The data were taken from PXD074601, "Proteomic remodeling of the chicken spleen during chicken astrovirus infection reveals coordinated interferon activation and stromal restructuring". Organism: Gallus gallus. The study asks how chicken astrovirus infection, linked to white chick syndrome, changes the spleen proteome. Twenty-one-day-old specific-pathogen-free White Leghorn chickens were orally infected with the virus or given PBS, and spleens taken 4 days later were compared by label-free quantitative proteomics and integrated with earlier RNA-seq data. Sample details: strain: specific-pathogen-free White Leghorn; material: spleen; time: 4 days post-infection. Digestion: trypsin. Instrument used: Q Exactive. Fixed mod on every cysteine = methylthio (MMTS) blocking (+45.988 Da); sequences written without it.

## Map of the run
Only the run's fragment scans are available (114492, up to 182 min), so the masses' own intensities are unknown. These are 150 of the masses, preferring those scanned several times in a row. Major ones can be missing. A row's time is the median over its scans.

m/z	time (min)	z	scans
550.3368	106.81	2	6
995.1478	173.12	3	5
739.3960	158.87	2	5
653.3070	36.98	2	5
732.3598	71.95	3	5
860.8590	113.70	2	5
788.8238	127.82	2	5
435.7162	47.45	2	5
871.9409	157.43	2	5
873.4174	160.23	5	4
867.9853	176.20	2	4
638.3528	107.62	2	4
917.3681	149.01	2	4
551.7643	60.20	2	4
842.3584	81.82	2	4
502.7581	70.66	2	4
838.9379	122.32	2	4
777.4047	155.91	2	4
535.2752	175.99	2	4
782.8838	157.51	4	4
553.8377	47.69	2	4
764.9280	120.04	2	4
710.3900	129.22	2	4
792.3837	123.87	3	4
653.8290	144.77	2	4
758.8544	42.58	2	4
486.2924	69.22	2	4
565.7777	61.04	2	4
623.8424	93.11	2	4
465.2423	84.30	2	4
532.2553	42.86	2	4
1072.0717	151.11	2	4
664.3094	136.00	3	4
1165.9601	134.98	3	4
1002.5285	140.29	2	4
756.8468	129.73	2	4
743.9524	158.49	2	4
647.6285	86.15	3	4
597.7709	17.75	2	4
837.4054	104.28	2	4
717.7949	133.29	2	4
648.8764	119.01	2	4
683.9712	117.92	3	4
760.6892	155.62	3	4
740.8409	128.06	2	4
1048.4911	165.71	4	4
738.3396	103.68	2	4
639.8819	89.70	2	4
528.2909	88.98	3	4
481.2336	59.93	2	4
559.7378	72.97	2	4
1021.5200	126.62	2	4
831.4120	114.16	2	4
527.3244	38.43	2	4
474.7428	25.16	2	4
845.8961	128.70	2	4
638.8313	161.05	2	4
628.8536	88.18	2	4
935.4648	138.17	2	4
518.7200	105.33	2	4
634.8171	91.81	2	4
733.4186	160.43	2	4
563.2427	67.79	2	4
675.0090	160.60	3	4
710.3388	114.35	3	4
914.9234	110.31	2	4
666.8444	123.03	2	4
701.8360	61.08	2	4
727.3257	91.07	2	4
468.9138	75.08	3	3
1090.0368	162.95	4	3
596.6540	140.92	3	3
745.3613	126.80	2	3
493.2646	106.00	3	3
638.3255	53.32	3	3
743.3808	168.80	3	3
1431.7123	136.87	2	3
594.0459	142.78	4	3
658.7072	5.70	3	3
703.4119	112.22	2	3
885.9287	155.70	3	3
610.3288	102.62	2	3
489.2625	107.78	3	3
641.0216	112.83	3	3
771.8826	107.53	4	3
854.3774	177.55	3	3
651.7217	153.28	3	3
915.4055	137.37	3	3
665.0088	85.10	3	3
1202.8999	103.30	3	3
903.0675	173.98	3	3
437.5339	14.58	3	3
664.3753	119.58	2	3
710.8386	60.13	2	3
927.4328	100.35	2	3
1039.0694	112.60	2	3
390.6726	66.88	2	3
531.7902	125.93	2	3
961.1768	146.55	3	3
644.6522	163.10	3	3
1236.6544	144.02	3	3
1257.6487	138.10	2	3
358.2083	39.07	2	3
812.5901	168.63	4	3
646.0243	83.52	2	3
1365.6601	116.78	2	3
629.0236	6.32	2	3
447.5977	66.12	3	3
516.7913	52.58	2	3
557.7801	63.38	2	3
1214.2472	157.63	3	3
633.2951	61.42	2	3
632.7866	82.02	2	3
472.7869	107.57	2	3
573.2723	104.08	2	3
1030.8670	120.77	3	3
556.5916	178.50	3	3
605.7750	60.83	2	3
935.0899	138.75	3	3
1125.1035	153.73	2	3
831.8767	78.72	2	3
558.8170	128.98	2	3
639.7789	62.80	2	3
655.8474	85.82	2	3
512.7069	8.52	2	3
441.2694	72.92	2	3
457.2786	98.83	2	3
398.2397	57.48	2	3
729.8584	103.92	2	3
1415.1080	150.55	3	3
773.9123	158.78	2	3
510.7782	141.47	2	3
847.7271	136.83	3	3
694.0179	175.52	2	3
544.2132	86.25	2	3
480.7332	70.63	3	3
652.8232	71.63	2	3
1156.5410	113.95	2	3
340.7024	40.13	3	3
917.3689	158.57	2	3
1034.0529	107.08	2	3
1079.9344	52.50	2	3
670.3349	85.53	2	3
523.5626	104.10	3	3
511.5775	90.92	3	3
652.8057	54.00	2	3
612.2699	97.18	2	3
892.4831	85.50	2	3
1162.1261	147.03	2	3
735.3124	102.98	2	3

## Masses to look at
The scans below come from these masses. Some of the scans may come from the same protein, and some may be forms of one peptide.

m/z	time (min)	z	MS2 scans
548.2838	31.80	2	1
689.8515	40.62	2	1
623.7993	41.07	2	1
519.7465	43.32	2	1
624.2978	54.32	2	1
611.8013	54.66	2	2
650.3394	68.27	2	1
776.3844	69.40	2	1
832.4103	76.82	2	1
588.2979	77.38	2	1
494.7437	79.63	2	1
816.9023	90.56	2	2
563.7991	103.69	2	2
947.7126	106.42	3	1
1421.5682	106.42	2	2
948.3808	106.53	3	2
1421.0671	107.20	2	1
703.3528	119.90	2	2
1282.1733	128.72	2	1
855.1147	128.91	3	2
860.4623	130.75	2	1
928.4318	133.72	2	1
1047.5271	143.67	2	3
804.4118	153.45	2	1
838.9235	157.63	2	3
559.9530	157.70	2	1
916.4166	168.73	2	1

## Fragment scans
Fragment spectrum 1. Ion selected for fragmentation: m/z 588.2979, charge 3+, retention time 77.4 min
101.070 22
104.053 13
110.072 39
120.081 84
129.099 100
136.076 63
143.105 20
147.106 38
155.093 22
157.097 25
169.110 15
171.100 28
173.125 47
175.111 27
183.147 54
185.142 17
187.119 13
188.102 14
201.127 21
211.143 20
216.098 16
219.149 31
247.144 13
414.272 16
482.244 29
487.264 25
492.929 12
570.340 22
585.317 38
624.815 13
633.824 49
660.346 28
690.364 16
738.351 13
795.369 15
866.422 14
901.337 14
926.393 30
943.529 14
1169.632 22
Proposed peptides: {"GVSSFN(+0.98)PEQEAQALRK as its M+1 isotope": 0.45}
From: Annexin (ANXA4, A0A8V0Z731), if the peptide is right
Interpreted peaks: 943.529 is y8, 1169.632 is y10, 585.317 is y10++, 157.097 is b2, 633.824 is y11-H2O++, 101.070 is imm. Q, 120.081 is imm. F

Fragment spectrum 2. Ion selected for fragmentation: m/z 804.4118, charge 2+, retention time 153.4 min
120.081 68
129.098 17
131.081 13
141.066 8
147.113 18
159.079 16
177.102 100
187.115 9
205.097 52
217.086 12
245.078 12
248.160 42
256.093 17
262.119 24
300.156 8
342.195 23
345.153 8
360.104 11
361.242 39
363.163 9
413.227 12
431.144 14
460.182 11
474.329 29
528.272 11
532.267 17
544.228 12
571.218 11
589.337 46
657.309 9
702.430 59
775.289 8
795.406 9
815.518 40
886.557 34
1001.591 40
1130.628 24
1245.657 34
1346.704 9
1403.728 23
Proposed peptides: {"GFGTDEDAIIDILTK": 0.99}
From: Annexin (ANXA4, A0A8V0Z731)
Interpreted peaks: 147.113 is y1, 248.160 is y2, 361.242 is y3, 474.329 is y4, 815.518 is y7, 886.557 is y8, 1001.591 is y9, 1130.628 is y10, 1245.657 is y11, 1346.704 is y12, 1403.728 is y13, 205.097 is b2, 262.119 is b3, 363.163 is b4, 345.153 is b4-H2O, 460.182 is b5-H2O, 775.289 is b8-H2O, 177.102 is a2, 795.406 is p-H2O++, 245.078 is int. DE, 300.156 is int. DAI, 360.104 is int. DED, 431.144 is int. DEDA, 120.081 is imm. F

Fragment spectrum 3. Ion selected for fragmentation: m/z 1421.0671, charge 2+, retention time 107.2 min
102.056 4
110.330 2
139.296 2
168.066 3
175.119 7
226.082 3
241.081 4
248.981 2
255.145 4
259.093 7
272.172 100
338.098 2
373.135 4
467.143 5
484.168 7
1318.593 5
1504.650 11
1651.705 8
Proposed peptides: {"ENEEEEDEADFGEEDLFNQQGDPR": 0.90}
From: Lamin-B2 (LMNB2, P14732)
Interpreted peaks: 175.119 is y1, 272.172 is y2, 1318.593 is y11, 1504.650 is y13, 1651.705 is y14, 373.135 is b3, 255.145 is y2-NH3, 226.082 is b2-H2O, 484.168 is b4-H2O, 102.056 is a1, 241.081 is int. EE-H2O, 259.093 is int. EE

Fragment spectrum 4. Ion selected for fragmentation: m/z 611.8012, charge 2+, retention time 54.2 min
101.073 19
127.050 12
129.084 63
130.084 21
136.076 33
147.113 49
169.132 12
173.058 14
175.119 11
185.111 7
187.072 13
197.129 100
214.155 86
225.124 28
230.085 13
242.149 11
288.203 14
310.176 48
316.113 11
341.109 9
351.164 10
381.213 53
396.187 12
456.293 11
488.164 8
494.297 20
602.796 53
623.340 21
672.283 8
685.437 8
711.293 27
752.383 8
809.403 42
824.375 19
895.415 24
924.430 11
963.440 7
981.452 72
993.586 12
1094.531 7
Proposed peptides: {"QIGDGEEIAYK": 0.99}
From: Lamin-B2 (LMNB2, P14732)
Interpreted peaks: 147.113 is y1, 310.176 is y2, 381.213 is y3, 494.297 is y4, 623.340 is y5, 752.383 is y6, 809.403 is y7, 924.430 is y8, 981.452 is y9, 1094.531 is y10, 242.149 is b2, 130.084 is y1-NH3, 963.440 is y9-H2O, 225.124 is b2-NH3, 396.187 is b4-H2O, 711.293 is b7-H2O, 824.375 is b8-H2O, 895.415 is b9-H2O, 214.155 is a2, 602.796 is p-H2O++, 187.072 is int. GE, 316.113 is int. GEE, 136.076 is imm. Y

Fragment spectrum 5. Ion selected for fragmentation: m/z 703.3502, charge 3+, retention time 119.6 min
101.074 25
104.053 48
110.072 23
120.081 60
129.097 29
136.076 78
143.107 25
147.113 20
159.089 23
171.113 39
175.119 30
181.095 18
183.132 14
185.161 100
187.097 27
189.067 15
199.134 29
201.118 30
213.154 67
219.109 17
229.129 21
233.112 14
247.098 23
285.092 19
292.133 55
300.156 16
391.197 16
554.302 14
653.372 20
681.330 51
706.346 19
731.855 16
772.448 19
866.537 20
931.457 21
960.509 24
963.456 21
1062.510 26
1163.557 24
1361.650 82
Proposed peptides: {"VIIGMMTPTTMYDVHELR as its M+1 isotope": 0.90}
From: Annexin (ANXA4, A0A8V0Z731)
Interpreted peaks: 175.119 is y1, 554.302 is y4, 653.372 is y5, 931.457 is y7, 1062.510 is y8, 1163.557 is y9, 1361.650 is y11, 681.330 is y11++, 731.855 is y12++, 300.156 is int. TPT, 104.053 is imm. M, 110.072 is imm. H, 136.076 is imm. Y

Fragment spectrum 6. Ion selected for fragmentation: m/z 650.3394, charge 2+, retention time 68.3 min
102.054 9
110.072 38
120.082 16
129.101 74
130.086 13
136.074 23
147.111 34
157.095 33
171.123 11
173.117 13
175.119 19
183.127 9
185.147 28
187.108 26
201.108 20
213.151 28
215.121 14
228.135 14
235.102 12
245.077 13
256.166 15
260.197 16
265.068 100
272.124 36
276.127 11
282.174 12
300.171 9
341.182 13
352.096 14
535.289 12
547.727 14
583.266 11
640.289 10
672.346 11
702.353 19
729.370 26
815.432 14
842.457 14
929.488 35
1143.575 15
Proposed peptides: {"GVDVSLGHGSMLK": 0.99}
From: Translation initiation factor eIF2B subunit epsilon (EIF2B5, A0A8V0ZAC8)
Interpreted peaks: 147.111 is y1, 260.197 is y2, 535.289 is y5, 672.346 is y6, 729.370 is y7, 842.457 is y8, 929.488 is y9, 1143.575 is y11, 157.095 is b2, 272.124 is b3, 130.086 is y1-NH3, 129.101 is a2, 187.108 is int. VS, 110.072 is imm. H

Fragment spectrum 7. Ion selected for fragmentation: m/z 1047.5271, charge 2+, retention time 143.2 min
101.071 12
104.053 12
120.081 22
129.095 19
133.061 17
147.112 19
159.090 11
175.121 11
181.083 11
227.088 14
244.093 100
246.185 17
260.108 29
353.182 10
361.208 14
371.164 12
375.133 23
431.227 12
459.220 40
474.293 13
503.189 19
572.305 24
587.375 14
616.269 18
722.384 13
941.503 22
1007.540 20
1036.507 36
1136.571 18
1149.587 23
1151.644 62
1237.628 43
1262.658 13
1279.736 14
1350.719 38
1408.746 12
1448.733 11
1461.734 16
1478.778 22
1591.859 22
Proposed peptides: {"DQMQLQLTEYQELLDVK": 0.99}
From: Lamin-B2 (LMNB2, P14732)
Interpreted peaks: 147.112 is y1, 246.185 is y2, 361.208 is y3, 474.293 is y4, 587.375 is y5, 1007.540 is y8, 1136.571 is y9, 1237.628 is y10, 1350.719 is y11, 1478.778 is y12, 1591.859 is y13, 244.093 is b2, 375.133 is b3, 503.189 is b4, 616.269 is b5, 1461.734 is y12-NH3, 260.108 is int. QM, 101.071 is imm. Q, 104.053 is imm. M

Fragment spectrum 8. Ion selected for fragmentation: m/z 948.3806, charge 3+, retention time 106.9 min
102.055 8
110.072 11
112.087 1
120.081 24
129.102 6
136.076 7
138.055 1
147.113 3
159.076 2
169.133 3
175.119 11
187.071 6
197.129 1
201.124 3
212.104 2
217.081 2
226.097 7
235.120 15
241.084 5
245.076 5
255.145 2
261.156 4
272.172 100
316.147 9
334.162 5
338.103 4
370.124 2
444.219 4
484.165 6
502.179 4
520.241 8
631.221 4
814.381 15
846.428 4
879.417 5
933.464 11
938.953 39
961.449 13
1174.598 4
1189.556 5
Proposed peptides: {"ENEEEEDEADFGEEDLFNQQGDPR as its M+2 isotope": 0.90}
From: Lamin-B2 (LMNB2, P14732)
Interpreted peaks: 175.119 is y1, 272.172 is y2, 444.219 is y4, 814.381 is y7, 961.449 is y8, 1189.556 is y10, 502.179 is b4, 631.221 is b5, 255.145 is y2-NH3, 484.165 is b4-H2O, 102.055 is a1, 159.076 is int. AD-CO, 187.071 is int. AD, 217.081 is int. ED-CO, 245.076 is int. ED, 112.087 is imm. R-NH3, 120.081 is imm. F

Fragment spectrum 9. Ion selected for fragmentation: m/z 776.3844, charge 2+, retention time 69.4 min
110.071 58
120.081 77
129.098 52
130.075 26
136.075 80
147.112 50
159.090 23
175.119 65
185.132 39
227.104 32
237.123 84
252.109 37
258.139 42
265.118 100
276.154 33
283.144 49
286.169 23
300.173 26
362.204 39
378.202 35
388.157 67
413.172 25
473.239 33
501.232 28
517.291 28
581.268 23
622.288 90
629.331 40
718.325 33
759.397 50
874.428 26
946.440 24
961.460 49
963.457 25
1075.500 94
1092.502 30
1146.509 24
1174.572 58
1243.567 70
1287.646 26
Proposed peptides: {"TYLVNSDGEEVAVR": 0.99}
From: Lamin-B2 (LMNB2, P14732)
Interpreted peaks: 175.119 is y1, 759.397 is y7, 874.428 is y8, 961.460 is y9, 1075.500 is y10, 1174.572 is y11, 1287.646 is y12, 265.118 is b2, 378.202 is b3, 237.123 is a2, 136.075 is imm. Y

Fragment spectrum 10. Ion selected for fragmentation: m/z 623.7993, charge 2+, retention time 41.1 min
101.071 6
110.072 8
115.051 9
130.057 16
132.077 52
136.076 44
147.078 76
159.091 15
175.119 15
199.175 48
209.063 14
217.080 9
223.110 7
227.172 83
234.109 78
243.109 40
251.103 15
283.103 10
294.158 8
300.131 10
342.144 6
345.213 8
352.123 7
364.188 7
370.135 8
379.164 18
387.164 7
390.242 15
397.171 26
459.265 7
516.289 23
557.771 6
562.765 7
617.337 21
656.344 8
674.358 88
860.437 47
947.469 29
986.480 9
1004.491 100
Proposed peptides: {"NQGSWGTGGNIR": 0.99}
From: Lamin-B2 (LMNB2, P14732)
Interpreted peaks: 175.119 is y1, 459.265 is y4, 516.289 is y5, 617.337 is y6, 674.358 is y7, 860.437 is y8, 947.469 is y9, 1004.491 is y10, 243.109 is b2, 300.131 is b3, 387.164 is b4, 656.344 is y7-H2O, 986.480 is y10-H2O, 557.771 is y11-H2O++, 283.103 is b3-NH3, 370.135 is b4-NH3, 115.051 is int. GG, 101.071 is imm. Q, 159.091 is imm. W

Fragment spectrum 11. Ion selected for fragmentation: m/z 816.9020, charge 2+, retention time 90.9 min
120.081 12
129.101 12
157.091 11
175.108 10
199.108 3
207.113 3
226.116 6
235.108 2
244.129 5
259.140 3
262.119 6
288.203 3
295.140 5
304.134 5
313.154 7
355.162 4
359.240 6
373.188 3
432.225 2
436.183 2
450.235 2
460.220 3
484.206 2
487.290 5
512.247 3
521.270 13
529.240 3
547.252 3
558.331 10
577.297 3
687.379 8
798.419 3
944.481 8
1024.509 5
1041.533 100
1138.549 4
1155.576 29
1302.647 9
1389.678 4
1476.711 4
Proposed peptides: {"GVSSFNPEQEAQALR": 0.99}
From: Annexin (ANXA4, A0A8V0Z731)
Interpreted peaks: 288.203 is y2, 359.240 is y3, 558.331 is y5, 687.379 is y6, 944.481 is y8, 1041.533 is y9, 521.270 is y9++, 1155.576 is y10, 1302.647 is y11, 1389.678 is y12, 1476.711 is y13, 244.129 is b3, 1024.509 is y9-NH3, 1138.549 is y10-NH3, 226.116 is b3-H2O, 313.154 is b4-H2O, 460.220 is b5-H2O, 129.101 is a2, 207.113 is int. SF-CO, 235.108 is int. SF, 262.119 is int. FN, 355.162 is int. PEQ, 436.183 is int. SSFN, 484.206 is int. PEQE, 120.081 is imm. F

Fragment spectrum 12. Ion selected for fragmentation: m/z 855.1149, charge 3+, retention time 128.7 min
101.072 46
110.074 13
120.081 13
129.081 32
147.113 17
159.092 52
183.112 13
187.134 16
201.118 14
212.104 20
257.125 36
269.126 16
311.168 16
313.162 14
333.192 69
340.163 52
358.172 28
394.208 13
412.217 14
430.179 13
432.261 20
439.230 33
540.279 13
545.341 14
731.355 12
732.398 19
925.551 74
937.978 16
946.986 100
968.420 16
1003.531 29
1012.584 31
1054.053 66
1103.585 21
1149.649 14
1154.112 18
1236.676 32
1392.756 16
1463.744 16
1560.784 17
Proposed peptides: {"AGQTVTIWGADAGVSHSPPSVLVWK": 0.99}
From: Lamin-B2 (LMNB2, P14732)
Interpreted peaks: 147.113 is y1, 333.192 is y2, 432.261 is y3, 545.341 is y4, 925.551 is y8, 1012.584 is y9, 1149.649 is y10, 1236.676 is y11, 1392.756 is y13, 732.398 is y14++, 946.986 is y18++, 1003.531 is y19++, 1054.053 is y20++, 1103.585 is y21++, 1154.112 is y22++, 257.125 is b3, 358.172 is b4, 937.978 is y18-H2O++, 340.163 is b4-H2O, 439.230 is b5-H2O, 540.279 is b6-H2O, 101.072 is a2, 110.074 is imm. H, 159.092 is imm. W

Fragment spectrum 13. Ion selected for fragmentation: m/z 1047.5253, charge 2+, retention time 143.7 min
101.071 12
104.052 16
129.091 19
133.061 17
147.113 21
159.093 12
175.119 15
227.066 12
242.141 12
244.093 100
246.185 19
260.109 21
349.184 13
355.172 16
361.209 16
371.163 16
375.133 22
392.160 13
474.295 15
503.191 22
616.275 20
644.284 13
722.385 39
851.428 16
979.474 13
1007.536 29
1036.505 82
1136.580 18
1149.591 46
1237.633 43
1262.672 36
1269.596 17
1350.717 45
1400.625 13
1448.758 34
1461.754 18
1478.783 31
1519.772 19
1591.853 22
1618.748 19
Same precursor as scan 7. Shared peaks include that scan's y3, y4, y8, y9, y10, y11, y12 and y13.
Proposed peptides: {"DQMQLQLTEYQELLDVK": 0.99}
From: Lamin-B2 (LMNB2, P14732)
Interpreted peaks: 147.113 is y1, 246.185 is y2, 361.209 is y3, 474.295 is y4, 1007.536 is y8, 1136.580 is y9, 1237.633 is y10, 1350.717 is y11, 1478.783 is y12, 1591.853 is y13, 244.093 is b2, 375.133 is b3, 503.191 is b4, 616.275 is b5, 1461.754 is y12-NH3, 227.066 is b2-NH3, 260.109 is int. QM, 101.071 is imm. Q, 104.052 is imm. M

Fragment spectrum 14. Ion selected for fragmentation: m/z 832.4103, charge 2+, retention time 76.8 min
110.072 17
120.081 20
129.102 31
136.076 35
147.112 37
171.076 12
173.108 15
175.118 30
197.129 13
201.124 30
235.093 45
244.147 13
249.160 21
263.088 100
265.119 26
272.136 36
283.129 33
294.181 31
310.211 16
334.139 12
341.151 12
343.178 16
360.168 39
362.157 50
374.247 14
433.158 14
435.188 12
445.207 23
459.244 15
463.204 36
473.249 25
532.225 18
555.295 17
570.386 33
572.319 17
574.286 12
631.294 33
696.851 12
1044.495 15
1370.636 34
Proposed peptides: {"YLDNIYLHPEEEK as its M+1 isotope": 0.35, "YARFM(+15.99)NHRVPSNR": 0.05}
From: UBX domain-containing protein 6 (UBXN6, A0A8V1AAH8), if the peptide is right
Interpreted peaks (best match): 147.112 is y1, 631.294 is y5, 1044.495 is y8, 129.102 is y1-H2O, 1370.636 is b11-NH3, 249.160 is a2, 110.072 is imm. H, 136.076 is imm. Y

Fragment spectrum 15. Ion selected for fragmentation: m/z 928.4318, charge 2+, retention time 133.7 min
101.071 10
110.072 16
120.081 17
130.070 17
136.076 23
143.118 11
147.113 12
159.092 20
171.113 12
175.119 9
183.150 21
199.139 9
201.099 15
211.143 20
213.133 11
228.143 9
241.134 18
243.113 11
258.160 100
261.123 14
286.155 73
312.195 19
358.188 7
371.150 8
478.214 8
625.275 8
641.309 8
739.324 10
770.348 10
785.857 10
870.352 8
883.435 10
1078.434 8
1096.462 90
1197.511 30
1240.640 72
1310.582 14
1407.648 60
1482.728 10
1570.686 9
Proposed peptides: {"WVYPLTPEMNFTDDK": 0.99}
From: Translation initiation factor eIF2B subunit epsilon (EIF2B5, A0A8V0ZAC8)
Interpreted peaks: 147.113 is y1, 478.214 is y4, 625.275 is y5, 739.324 is y6, 870.352 is y7, 1096.462 is y9, 1197.511 is y10, 1310.582 is y11, 1407.648 is y12, 1570.686 is y13, 785.857 is y13++, 286.155 is b2, 1078.434 is y9-H2O, 258.160 is a2, 183.150 is int. PL-CO, 211.143 is int. PL, 261.123 is int. YP, 120.081 is imm. F, 136.076 is imm. Y, 159.092 is imm. W

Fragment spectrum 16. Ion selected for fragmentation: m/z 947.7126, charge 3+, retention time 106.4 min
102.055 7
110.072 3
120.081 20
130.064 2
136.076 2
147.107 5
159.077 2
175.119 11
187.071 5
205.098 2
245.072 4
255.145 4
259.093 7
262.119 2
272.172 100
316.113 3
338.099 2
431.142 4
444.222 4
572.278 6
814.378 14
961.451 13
Proposed peptides: {"ENEEEEDEADFGEEDLFNQQGDPR": 0.90}
From: Lamin-B2 (LMNB2, P14732)
Interpreted peaks: 175.119 is y1, 272.172 is y2, 444.222 is y4, 572.278 is y5, 814.378 is y7, 961.451 is y8, 255.145 is y2-NH3, 102.055 is a1, 159.077 is int. AD-CO, 187.071 is int. AD, 205.098 is int. FG, 259.093 is int. EE, 262.119 is int. FN, 316.113 is int. DEA, 431.142 is int. DEAD, 120.081 is imm. F

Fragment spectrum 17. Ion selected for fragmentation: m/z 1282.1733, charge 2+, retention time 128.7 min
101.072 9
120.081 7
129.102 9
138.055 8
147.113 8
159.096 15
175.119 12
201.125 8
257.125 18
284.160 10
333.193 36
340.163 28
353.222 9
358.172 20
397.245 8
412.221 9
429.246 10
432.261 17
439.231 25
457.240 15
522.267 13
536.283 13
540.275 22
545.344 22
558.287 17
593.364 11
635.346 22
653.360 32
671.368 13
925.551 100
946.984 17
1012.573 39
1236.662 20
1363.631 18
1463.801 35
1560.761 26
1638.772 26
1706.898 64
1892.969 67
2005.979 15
The same neutral mass as scan 12, in a different charge state and at about the same time. Recurring here: scan 12's y1, y2, y3, y4, y8, y9, y11 and y18++.
Proposed peptides: {"AGQTVTIWGADAGVSHSPPSVLVWK": 0.99}
From: Lamin-B2 (LMNB2, P14732)
Interpreted peaks: 147.113 is y1, 333.193 is y2, 432.261 is y3, 545.344 is y4, 925.551 is y8, 1012.573 is y9, 1236.662 is y11, 1463.801 is y14, 1706.898 is y17, 1892.969 is y18, 946.984 is y18++, 257.125 is b3, 358.172 is b4, 457.240 is b5, 558.287 is b6, 671.368 is b7, 1638.772 is b17, 129.102 is y1-H2O, 340.163 is b4-H2O, 439.231 is b5-H2O, 540.275 is b6-H2O, 653.360 is b7-H2O, 101.072 is a2, 429.246 is a5, 201.125 is int. TV, 284.160 is int. PSV, 397.245 is int. PSVL, 593.364 is int. PPSVLV

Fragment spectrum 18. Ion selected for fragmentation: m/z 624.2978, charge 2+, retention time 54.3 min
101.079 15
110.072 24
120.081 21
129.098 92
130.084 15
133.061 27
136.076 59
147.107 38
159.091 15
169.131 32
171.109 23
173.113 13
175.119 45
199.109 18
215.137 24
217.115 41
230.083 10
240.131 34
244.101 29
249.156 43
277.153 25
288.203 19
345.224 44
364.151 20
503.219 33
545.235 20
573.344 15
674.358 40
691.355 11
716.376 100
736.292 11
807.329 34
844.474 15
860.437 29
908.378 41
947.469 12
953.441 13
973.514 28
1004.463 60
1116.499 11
Proposed peptides: {"NQGSWGTGGNIR as its M+1 isotope": 0.55, "N(+0.98)QGSWGTGGNIR": 0.10, "NQ(+0.98)GSWGTGGNIR": 0.10}
From: Lamin-B2 (LMNB2, P14732), if the peptide is right
Interpreted peaks (best match): 175.119 is y1, 288.203 is y2, 674.358 is y7, 860.437 is y8, 947.469 is y9, 159.091 is imm. W

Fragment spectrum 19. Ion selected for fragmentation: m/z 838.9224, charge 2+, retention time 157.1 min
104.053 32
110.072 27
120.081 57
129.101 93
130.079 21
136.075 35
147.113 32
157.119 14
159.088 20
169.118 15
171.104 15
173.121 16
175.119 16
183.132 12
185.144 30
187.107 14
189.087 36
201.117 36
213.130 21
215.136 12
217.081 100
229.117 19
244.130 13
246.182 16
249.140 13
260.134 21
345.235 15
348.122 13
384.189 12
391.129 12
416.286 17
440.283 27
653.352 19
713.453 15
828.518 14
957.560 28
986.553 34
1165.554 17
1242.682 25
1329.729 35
Proposed peptides: {"SEMSGDLEDALLAVVK": 0.99}
From: Annexin (ANXA4, A0A8V0Z731)
Interpreted peaks: 147.113 is y1, 246.182 is y2, 416.286 is y4, 828.518 is y8, 957.560 is y9, 1242.682 is y12, 1329.729 is y13, 217.081 is b2, 348.122 is b3, 129.101 is y1-H2O, 189.087 is a2, 391.129 is int. MSGD, 104.053 is imm. M

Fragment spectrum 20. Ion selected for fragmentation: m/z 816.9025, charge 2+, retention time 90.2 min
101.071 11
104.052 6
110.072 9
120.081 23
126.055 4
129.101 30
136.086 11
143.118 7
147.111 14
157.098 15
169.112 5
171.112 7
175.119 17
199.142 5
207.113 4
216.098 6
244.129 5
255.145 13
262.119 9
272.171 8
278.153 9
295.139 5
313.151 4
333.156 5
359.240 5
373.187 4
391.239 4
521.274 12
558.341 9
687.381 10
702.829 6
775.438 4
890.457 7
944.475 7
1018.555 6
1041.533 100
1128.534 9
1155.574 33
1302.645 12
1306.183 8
The same precursor as scan 11. Shared peaks include scan 11's y3, y5, y6, y8, y9, y9++, y10 and y11.
Proposed peptides: {"GVSSFNPEQEAQALR": 0.99}
From: Annexin (ANXA4, A0A8V0Z731)
Interpreted peaks: 175.119 is y1, 359.240 is y3, 558.341 is y5, 687.381 is y6, 944.475 is y8, 1041.533 is y9, 521.274 is y9++, 1155.574 is y10, 1302.645 is y11, 157.098 is b2, 244.129 is b3, 313.151 is b4-H2O, 129.101 is a2, 262.119 is int. FN, 101.071 is imm. Q, 120.081 is imm. F

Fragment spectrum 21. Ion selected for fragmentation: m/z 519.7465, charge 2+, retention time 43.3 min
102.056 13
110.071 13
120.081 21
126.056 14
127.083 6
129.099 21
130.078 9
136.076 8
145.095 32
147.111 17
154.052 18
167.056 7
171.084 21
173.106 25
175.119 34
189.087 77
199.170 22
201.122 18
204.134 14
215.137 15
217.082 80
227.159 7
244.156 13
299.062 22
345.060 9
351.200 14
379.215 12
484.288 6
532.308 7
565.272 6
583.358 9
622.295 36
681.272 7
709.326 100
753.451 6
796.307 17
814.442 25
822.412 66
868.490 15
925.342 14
Proposed peptides: {"SELSGNFER": 0.99}
From: Annexin (ANXA4, A0A8V0Z731)
Interpreted peaks: 175.119 is y1, 565.272 is y4, 622.295 is y5, 709.326 is y6, 822.412 is y7, 217.082 is b2, 189.087 is a2, 201.122 is int. LS, 102.056 is imm. E, 120.081 is imm. F

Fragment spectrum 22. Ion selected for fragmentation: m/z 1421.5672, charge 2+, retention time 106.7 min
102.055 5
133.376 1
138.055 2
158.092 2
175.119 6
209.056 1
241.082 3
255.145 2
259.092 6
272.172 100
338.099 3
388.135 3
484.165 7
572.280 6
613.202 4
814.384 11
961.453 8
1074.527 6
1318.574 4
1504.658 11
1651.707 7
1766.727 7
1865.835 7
Proposed peptides: {"ENEEEEDEADFGEEDLFNQQGDPR as its M+1 isotope": 0.90}
From: Lamin-B2 (LMNB2, P14732)
Interpreted peaks: 175.119 is y1, 272.172 is y2, 572.280 is y5, 814.384 is y7, 961.453 is y8, 1074.527 is y9, 1504.658 is y13, 1651.707 is y14, 1766.727 is y15, 158.092 is y1-NH3, 255.145 is y2-NH3, 484.165 is b4-H2O, 613.202 is b5-H2O, 102.055 is a1, 241.082 is int. EE-H2O, 259.092 is int. EE, 388.135 is int. EEE

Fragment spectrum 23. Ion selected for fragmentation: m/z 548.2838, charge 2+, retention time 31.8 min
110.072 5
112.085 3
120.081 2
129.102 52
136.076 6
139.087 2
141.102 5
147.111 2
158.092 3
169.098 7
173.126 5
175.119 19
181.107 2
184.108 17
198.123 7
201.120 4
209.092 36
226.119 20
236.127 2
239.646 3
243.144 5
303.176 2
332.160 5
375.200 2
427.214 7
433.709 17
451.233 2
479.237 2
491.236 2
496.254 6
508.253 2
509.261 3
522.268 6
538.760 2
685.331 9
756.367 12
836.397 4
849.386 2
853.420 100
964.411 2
Proposed peptides: {"NKPAYFAER": 0.99}
From: Annexin (ANXA4, A0A8V0Z731)
Interpreted peaks: 175.119 is y1, 375.200 is y3, 522.268 is y4, 685.331 is y5, 756.367 is y6, 853.420 is y7, 427.214 is y7++, 243.144 is b2, 158.092 is y1-NH3, 836.397 is y7-NH3, 226.119 is b2-NH3, 141.102 is int. PA-CO, 169.098 is int. PA, 332.160 is int. PAY, 112.085 is imm. R-NH3, 120.081 is imm. F, 136.076 is imm. Y

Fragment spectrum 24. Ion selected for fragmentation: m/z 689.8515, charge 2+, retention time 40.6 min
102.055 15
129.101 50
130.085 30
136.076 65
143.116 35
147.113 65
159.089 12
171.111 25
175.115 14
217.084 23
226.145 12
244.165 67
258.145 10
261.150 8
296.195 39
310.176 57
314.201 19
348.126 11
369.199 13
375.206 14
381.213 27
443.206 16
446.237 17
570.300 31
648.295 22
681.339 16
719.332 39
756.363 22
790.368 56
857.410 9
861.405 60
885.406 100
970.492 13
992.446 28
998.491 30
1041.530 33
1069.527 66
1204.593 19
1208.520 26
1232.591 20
Compared with scan 4, this peptide measures about 156.10 Da heavier. Shared peaks include scan 4's y1, y2 and y3.
Proposed peptides: {"RQIGDGEEIAYK": 0.99}
From: Lamin-B2 (LMNB2, P14732)
Interpreted peaks: 147.113 is y1, 310.176 is y2, 381.213 is y3, 570.300 is b5, 756.363 is b7, 885.406 is b8, 443.206 is b8++, 998.491 is b9, 1069.527 is b10, 1232.591 is b11, 129.101 is y1-H2O, 130.085 is y1-NH3, 1204.593 is y11-H2O, 857.410 is a8, 970.492 is a9, 1041.530 is a10, 681.339 is p-NH3++, 102.055 is imm. E, 136.076 is imm. Y
Further peaks fit a co-eluting peptide: AVSEMAAASDEAAR (2+, m/z 689.82): 171.111 is b2, 258.145 is b3, 446.237 is y4, 648.295 is y6, 719.332 is y7, 790.368 is y8, 861.405 is y9, 992.446 is y10, 1208.520 is y12

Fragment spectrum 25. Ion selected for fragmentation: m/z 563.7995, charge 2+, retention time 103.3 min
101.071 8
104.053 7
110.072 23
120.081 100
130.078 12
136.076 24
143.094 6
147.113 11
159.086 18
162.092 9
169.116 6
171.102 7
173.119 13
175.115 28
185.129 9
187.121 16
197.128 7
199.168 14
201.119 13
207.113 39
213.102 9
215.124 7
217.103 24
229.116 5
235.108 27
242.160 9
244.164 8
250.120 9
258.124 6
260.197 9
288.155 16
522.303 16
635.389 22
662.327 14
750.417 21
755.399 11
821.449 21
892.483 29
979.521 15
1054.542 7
Proposed peptides: {"FSAADIAYLR": 0.99}
From: Nicotinate phosphoribosyltransferase (NAPRT, A0A8V0Y6N9)
Interpreted peaks: 175.115 is y1, 522.303 is y4, 635.389 is y5, 750.417 is y6, 821.449 is y7, 892.483 is y8, 979.521 is y9, 235.108 is b2, 207.113 is a2, 185.129 is int. IA, 229.116 is int. DI, 120.081 is imm. F, 136.076 is imm. Y

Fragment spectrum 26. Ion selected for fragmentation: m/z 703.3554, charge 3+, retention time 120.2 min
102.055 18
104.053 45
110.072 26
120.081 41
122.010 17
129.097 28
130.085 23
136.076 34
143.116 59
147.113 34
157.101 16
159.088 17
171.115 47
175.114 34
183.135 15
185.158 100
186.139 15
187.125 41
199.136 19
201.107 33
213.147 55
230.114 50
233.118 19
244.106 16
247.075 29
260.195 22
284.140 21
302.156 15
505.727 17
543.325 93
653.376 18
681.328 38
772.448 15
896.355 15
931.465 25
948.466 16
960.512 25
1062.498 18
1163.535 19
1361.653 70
Proposed peptides: {"VIIGMMTPTTMYDVHELR as its M+1 isotope": 0.85}
From: Annexin (ANXA4, A0A8V0Z731)
Interpreted peaks: 653.376 is y5, 931.465 is y7, 1062.498 is y8, 1163.535 is y9, 1361.653 is y11, 681.328 is y11++, 102.055 is imm. E, 104.053 is imm. M, 110.072 is imm. H, 136.076 is imm. Y

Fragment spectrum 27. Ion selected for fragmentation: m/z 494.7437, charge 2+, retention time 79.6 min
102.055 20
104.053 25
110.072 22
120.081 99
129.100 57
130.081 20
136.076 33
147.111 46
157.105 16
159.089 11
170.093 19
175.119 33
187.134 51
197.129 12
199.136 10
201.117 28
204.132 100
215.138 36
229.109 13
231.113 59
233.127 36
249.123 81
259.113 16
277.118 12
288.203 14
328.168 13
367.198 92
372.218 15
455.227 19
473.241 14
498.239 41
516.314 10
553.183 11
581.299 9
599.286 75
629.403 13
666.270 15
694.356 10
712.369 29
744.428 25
Proposed peptides: {"EFLTMYGK": 0.99}
From: Annexin (ANXA4, A0A8V0Z731)
Interpreted peaks: 147.111 is y1, 204.132 is y2, 367.198 is y3, 498.239 is y4, 599.286 is y5, 712.369 is y6, 277.118 is b2, 694.356 is y6-H2O, 473.241 is b4-H2O, 102.055 is a1, 249.123 is a2, 197.129 is int. LT-H2O, 215.138 is int. LT, 104.053 is imm. M, 120.081 is imm. F, 136.076 is imm. Y

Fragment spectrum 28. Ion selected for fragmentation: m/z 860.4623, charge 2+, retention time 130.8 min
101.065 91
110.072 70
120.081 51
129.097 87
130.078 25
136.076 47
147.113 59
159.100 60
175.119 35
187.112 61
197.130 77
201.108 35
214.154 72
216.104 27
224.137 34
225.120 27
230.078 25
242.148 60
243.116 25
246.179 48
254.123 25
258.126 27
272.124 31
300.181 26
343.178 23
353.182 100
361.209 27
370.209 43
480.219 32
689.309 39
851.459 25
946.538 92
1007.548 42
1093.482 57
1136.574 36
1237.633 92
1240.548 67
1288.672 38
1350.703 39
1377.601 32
Compared with scan 13, this peptide measures about 374.13 Da lighter. The peaks in common include scan 13's y1, y2, y3, y8, y9, y10 and y11. Shifted by that mass: scan 13's b5 to 242.148 (b2 here).
Proposed peptides: {"QLQLTEYQELLDVK": 0.99}
From: Lamin-B2 (LMNB2, P14732)
Interpreted peaks: 147.113 is y1, 246.179 is y2, 361.209 is y3, 1007.548 is y8, 1136.574 is y9, 1237.633 is y10, 1350.703 is y11, 242.148 is b2, 370.209 is b3, 224.137 is b2-H2O, 225.120 is b2-NH3, 353.182 is b3-NH3, 214.154 is a2, 851.459 is p-H2O++, 136.076 is imm. Y

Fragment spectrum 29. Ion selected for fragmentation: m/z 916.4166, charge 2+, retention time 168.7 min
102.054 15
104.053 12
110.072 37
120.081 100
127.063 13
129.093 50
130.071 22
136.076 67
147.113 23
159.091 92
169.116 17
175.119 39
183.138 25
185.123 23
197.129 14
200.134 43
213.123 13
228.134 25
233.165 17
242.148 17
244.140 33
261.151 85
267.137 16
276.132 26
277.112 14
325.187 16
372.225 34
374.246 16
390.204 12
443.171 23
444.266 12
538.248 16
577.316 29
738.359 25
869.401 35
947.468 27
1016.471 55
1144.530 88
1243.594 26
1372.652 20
Proposed peptides: {"WGTDEVQFMSILCTR": 0.99}
From: Annexin (ANXA4, A0A8V0Z731)
Interpreted peaks: 175.119 is y1, 538.248 is y4, 738.359 is y6, 869.401 is y7, 1016.471 is y8, 1144.530 is y9, 1243.594 is y10, 1372.652 is y11, 102.054 is imm. E, 104.053 is imm. M, 120.081 is imm. F, 159.091 is imm. W

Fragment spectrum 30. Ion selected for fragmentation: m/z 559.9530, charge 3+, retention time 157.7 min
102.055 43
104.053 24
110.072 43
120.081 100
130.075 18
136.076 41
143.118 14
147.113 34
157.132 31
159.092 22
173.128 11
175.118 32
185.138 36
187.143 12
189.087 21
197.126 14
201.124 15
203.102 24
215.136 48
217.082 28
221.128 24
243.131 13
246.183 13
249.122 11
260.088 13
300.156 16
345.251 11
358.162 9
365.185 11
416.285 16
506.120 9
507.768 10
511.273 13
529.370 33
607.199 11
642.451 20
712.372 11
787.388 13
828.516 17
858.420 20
Proposed peptides: {"SEMSGDLEDALLAVVK as its M+1 isotope": 0.99}
From: Annexin (ANXA4, A0A8V0Z731)
Interpreted peaks: 147.113 is y1, 246.183 is y2, 345.251 is y3, 173.128 is y3++, 416.285 is y4, 529.370 is y5, 642.451 is y6, 828.516 is y8, 217.082 is b2, 607.199 is b6, 189.087 is a2, 260.088 is int. SGD, 300.156 is int. DAL, 358.162 is int. DLE, 102.055 is imm. E, 104.053 is imm. M

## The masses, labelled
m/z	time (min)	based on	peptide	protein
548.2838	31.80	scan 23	NKPAYFAER	ANXA4
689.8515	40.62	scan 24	RQIGDGEEIAYK	LMNB2
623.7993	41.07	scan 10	NQGSWGTGGNIR	LMNB2
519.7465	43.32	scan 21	SELSGNFER	ANXA4
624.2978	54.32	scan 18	NQGSWGTGGNIR as its M+1 isotope (uncertain)	LMNB2, if the peptide is right
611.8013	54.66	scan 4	QIGDGEEIAYK	LMNB2
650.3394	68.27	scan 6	GVDVSLGHGSMLK	EIF2B5
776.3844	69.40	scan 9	TYLVNSDGEEVAVR	LMNB2
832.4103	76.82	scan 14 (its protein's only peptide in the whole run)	YLDNIYLHPEEEK as its M+1 isotope (only a guess)	UBXN6, if the peptide is right (rests on one peptide)
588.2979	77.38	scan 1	GVSSFN(+0.98)PEQEAQALRK as its M+1 isotope (only a guess)	ANXA4, if the peptide is right
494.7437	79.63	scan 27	EFLTMYGK	ANXA4
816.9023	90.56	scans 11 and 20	GVSSFNPEQEAQALR	ANXA4
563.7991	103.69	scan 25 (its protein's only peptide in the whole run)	FSAADIAYLR	NAPRT (rests on one peptide)
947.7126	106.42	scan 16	ENEEEEDEADFGEEDLFNQQGDPR	LMNB2
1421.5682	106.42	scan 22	ENEEEEDEADFGEEDLFNQQGDPR as its M+1 isotope	LMNB2
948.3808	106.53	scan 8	ENEEEEDEADFGEEDLFNQQGDPR as its M+2 isotope	LMNB2
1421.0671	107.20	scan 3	ENEEEEDEADFGEEDLFNQQGDPR	LMNB2
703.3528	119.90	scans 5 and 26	VIIGMMTPTTMYDVHELR as its M+1 isotope	ANXA4
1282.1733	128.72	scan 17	AGQTVTIWGADAGVSHSPPSVLVWK	LMNB2
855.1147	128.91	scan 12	AGQTVTIWGADAGVSHSPPSVLVWK	LMNB2
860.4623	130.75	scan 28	QLQLTEYQELLDVK	LMNB2
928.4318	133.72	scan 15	WVYPLTPEMNFTDDK	EIF2B5
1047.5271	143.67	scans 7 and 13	DQMQLQLTEYQELLDVK	LMNB2
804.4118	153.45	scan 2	GFGTDEDAIIDILTK	ANXA4
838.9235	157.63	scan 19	SEMSGDLEDALLAVVK	ANXA4
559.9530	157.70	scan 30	SEMSGDLEDALLAVVK as its M+1 isotope	ANXA4
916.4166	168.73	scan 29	WGTDEVQFMSILCTR	ANXA4

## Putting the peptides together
- Scans 2, 5, 11, 19, 20, 21, 23, 26, 27, 29 and 30: 8 peptides of Annexin (ANXA4, A0A8V0Z731). These scans cover residues 24-38, 43-57, 84-110, 200-214, 240-255, 259-267 and 300-307 of its 333 residues. Scan 1 may belong here too.
- Scans 3, 4, 7, 8, 9, 10, 12, 13, 16, 17, 22, 24 and 28: 8 peptides of Lamin-B2 (LMNB2, P14732). These scans cover residues 344-360, 488-499, 508-558 and 568-591 of its 600 residues. Scan 18 may belong here too.
- Scans 6 and 15: 2 peptides of Translation initiation factor eIF2B subunit epsilon (EIF2B5, A0A8V0ZAC8). These scans cover residues 306-320 and 334-346 of its 710 residues.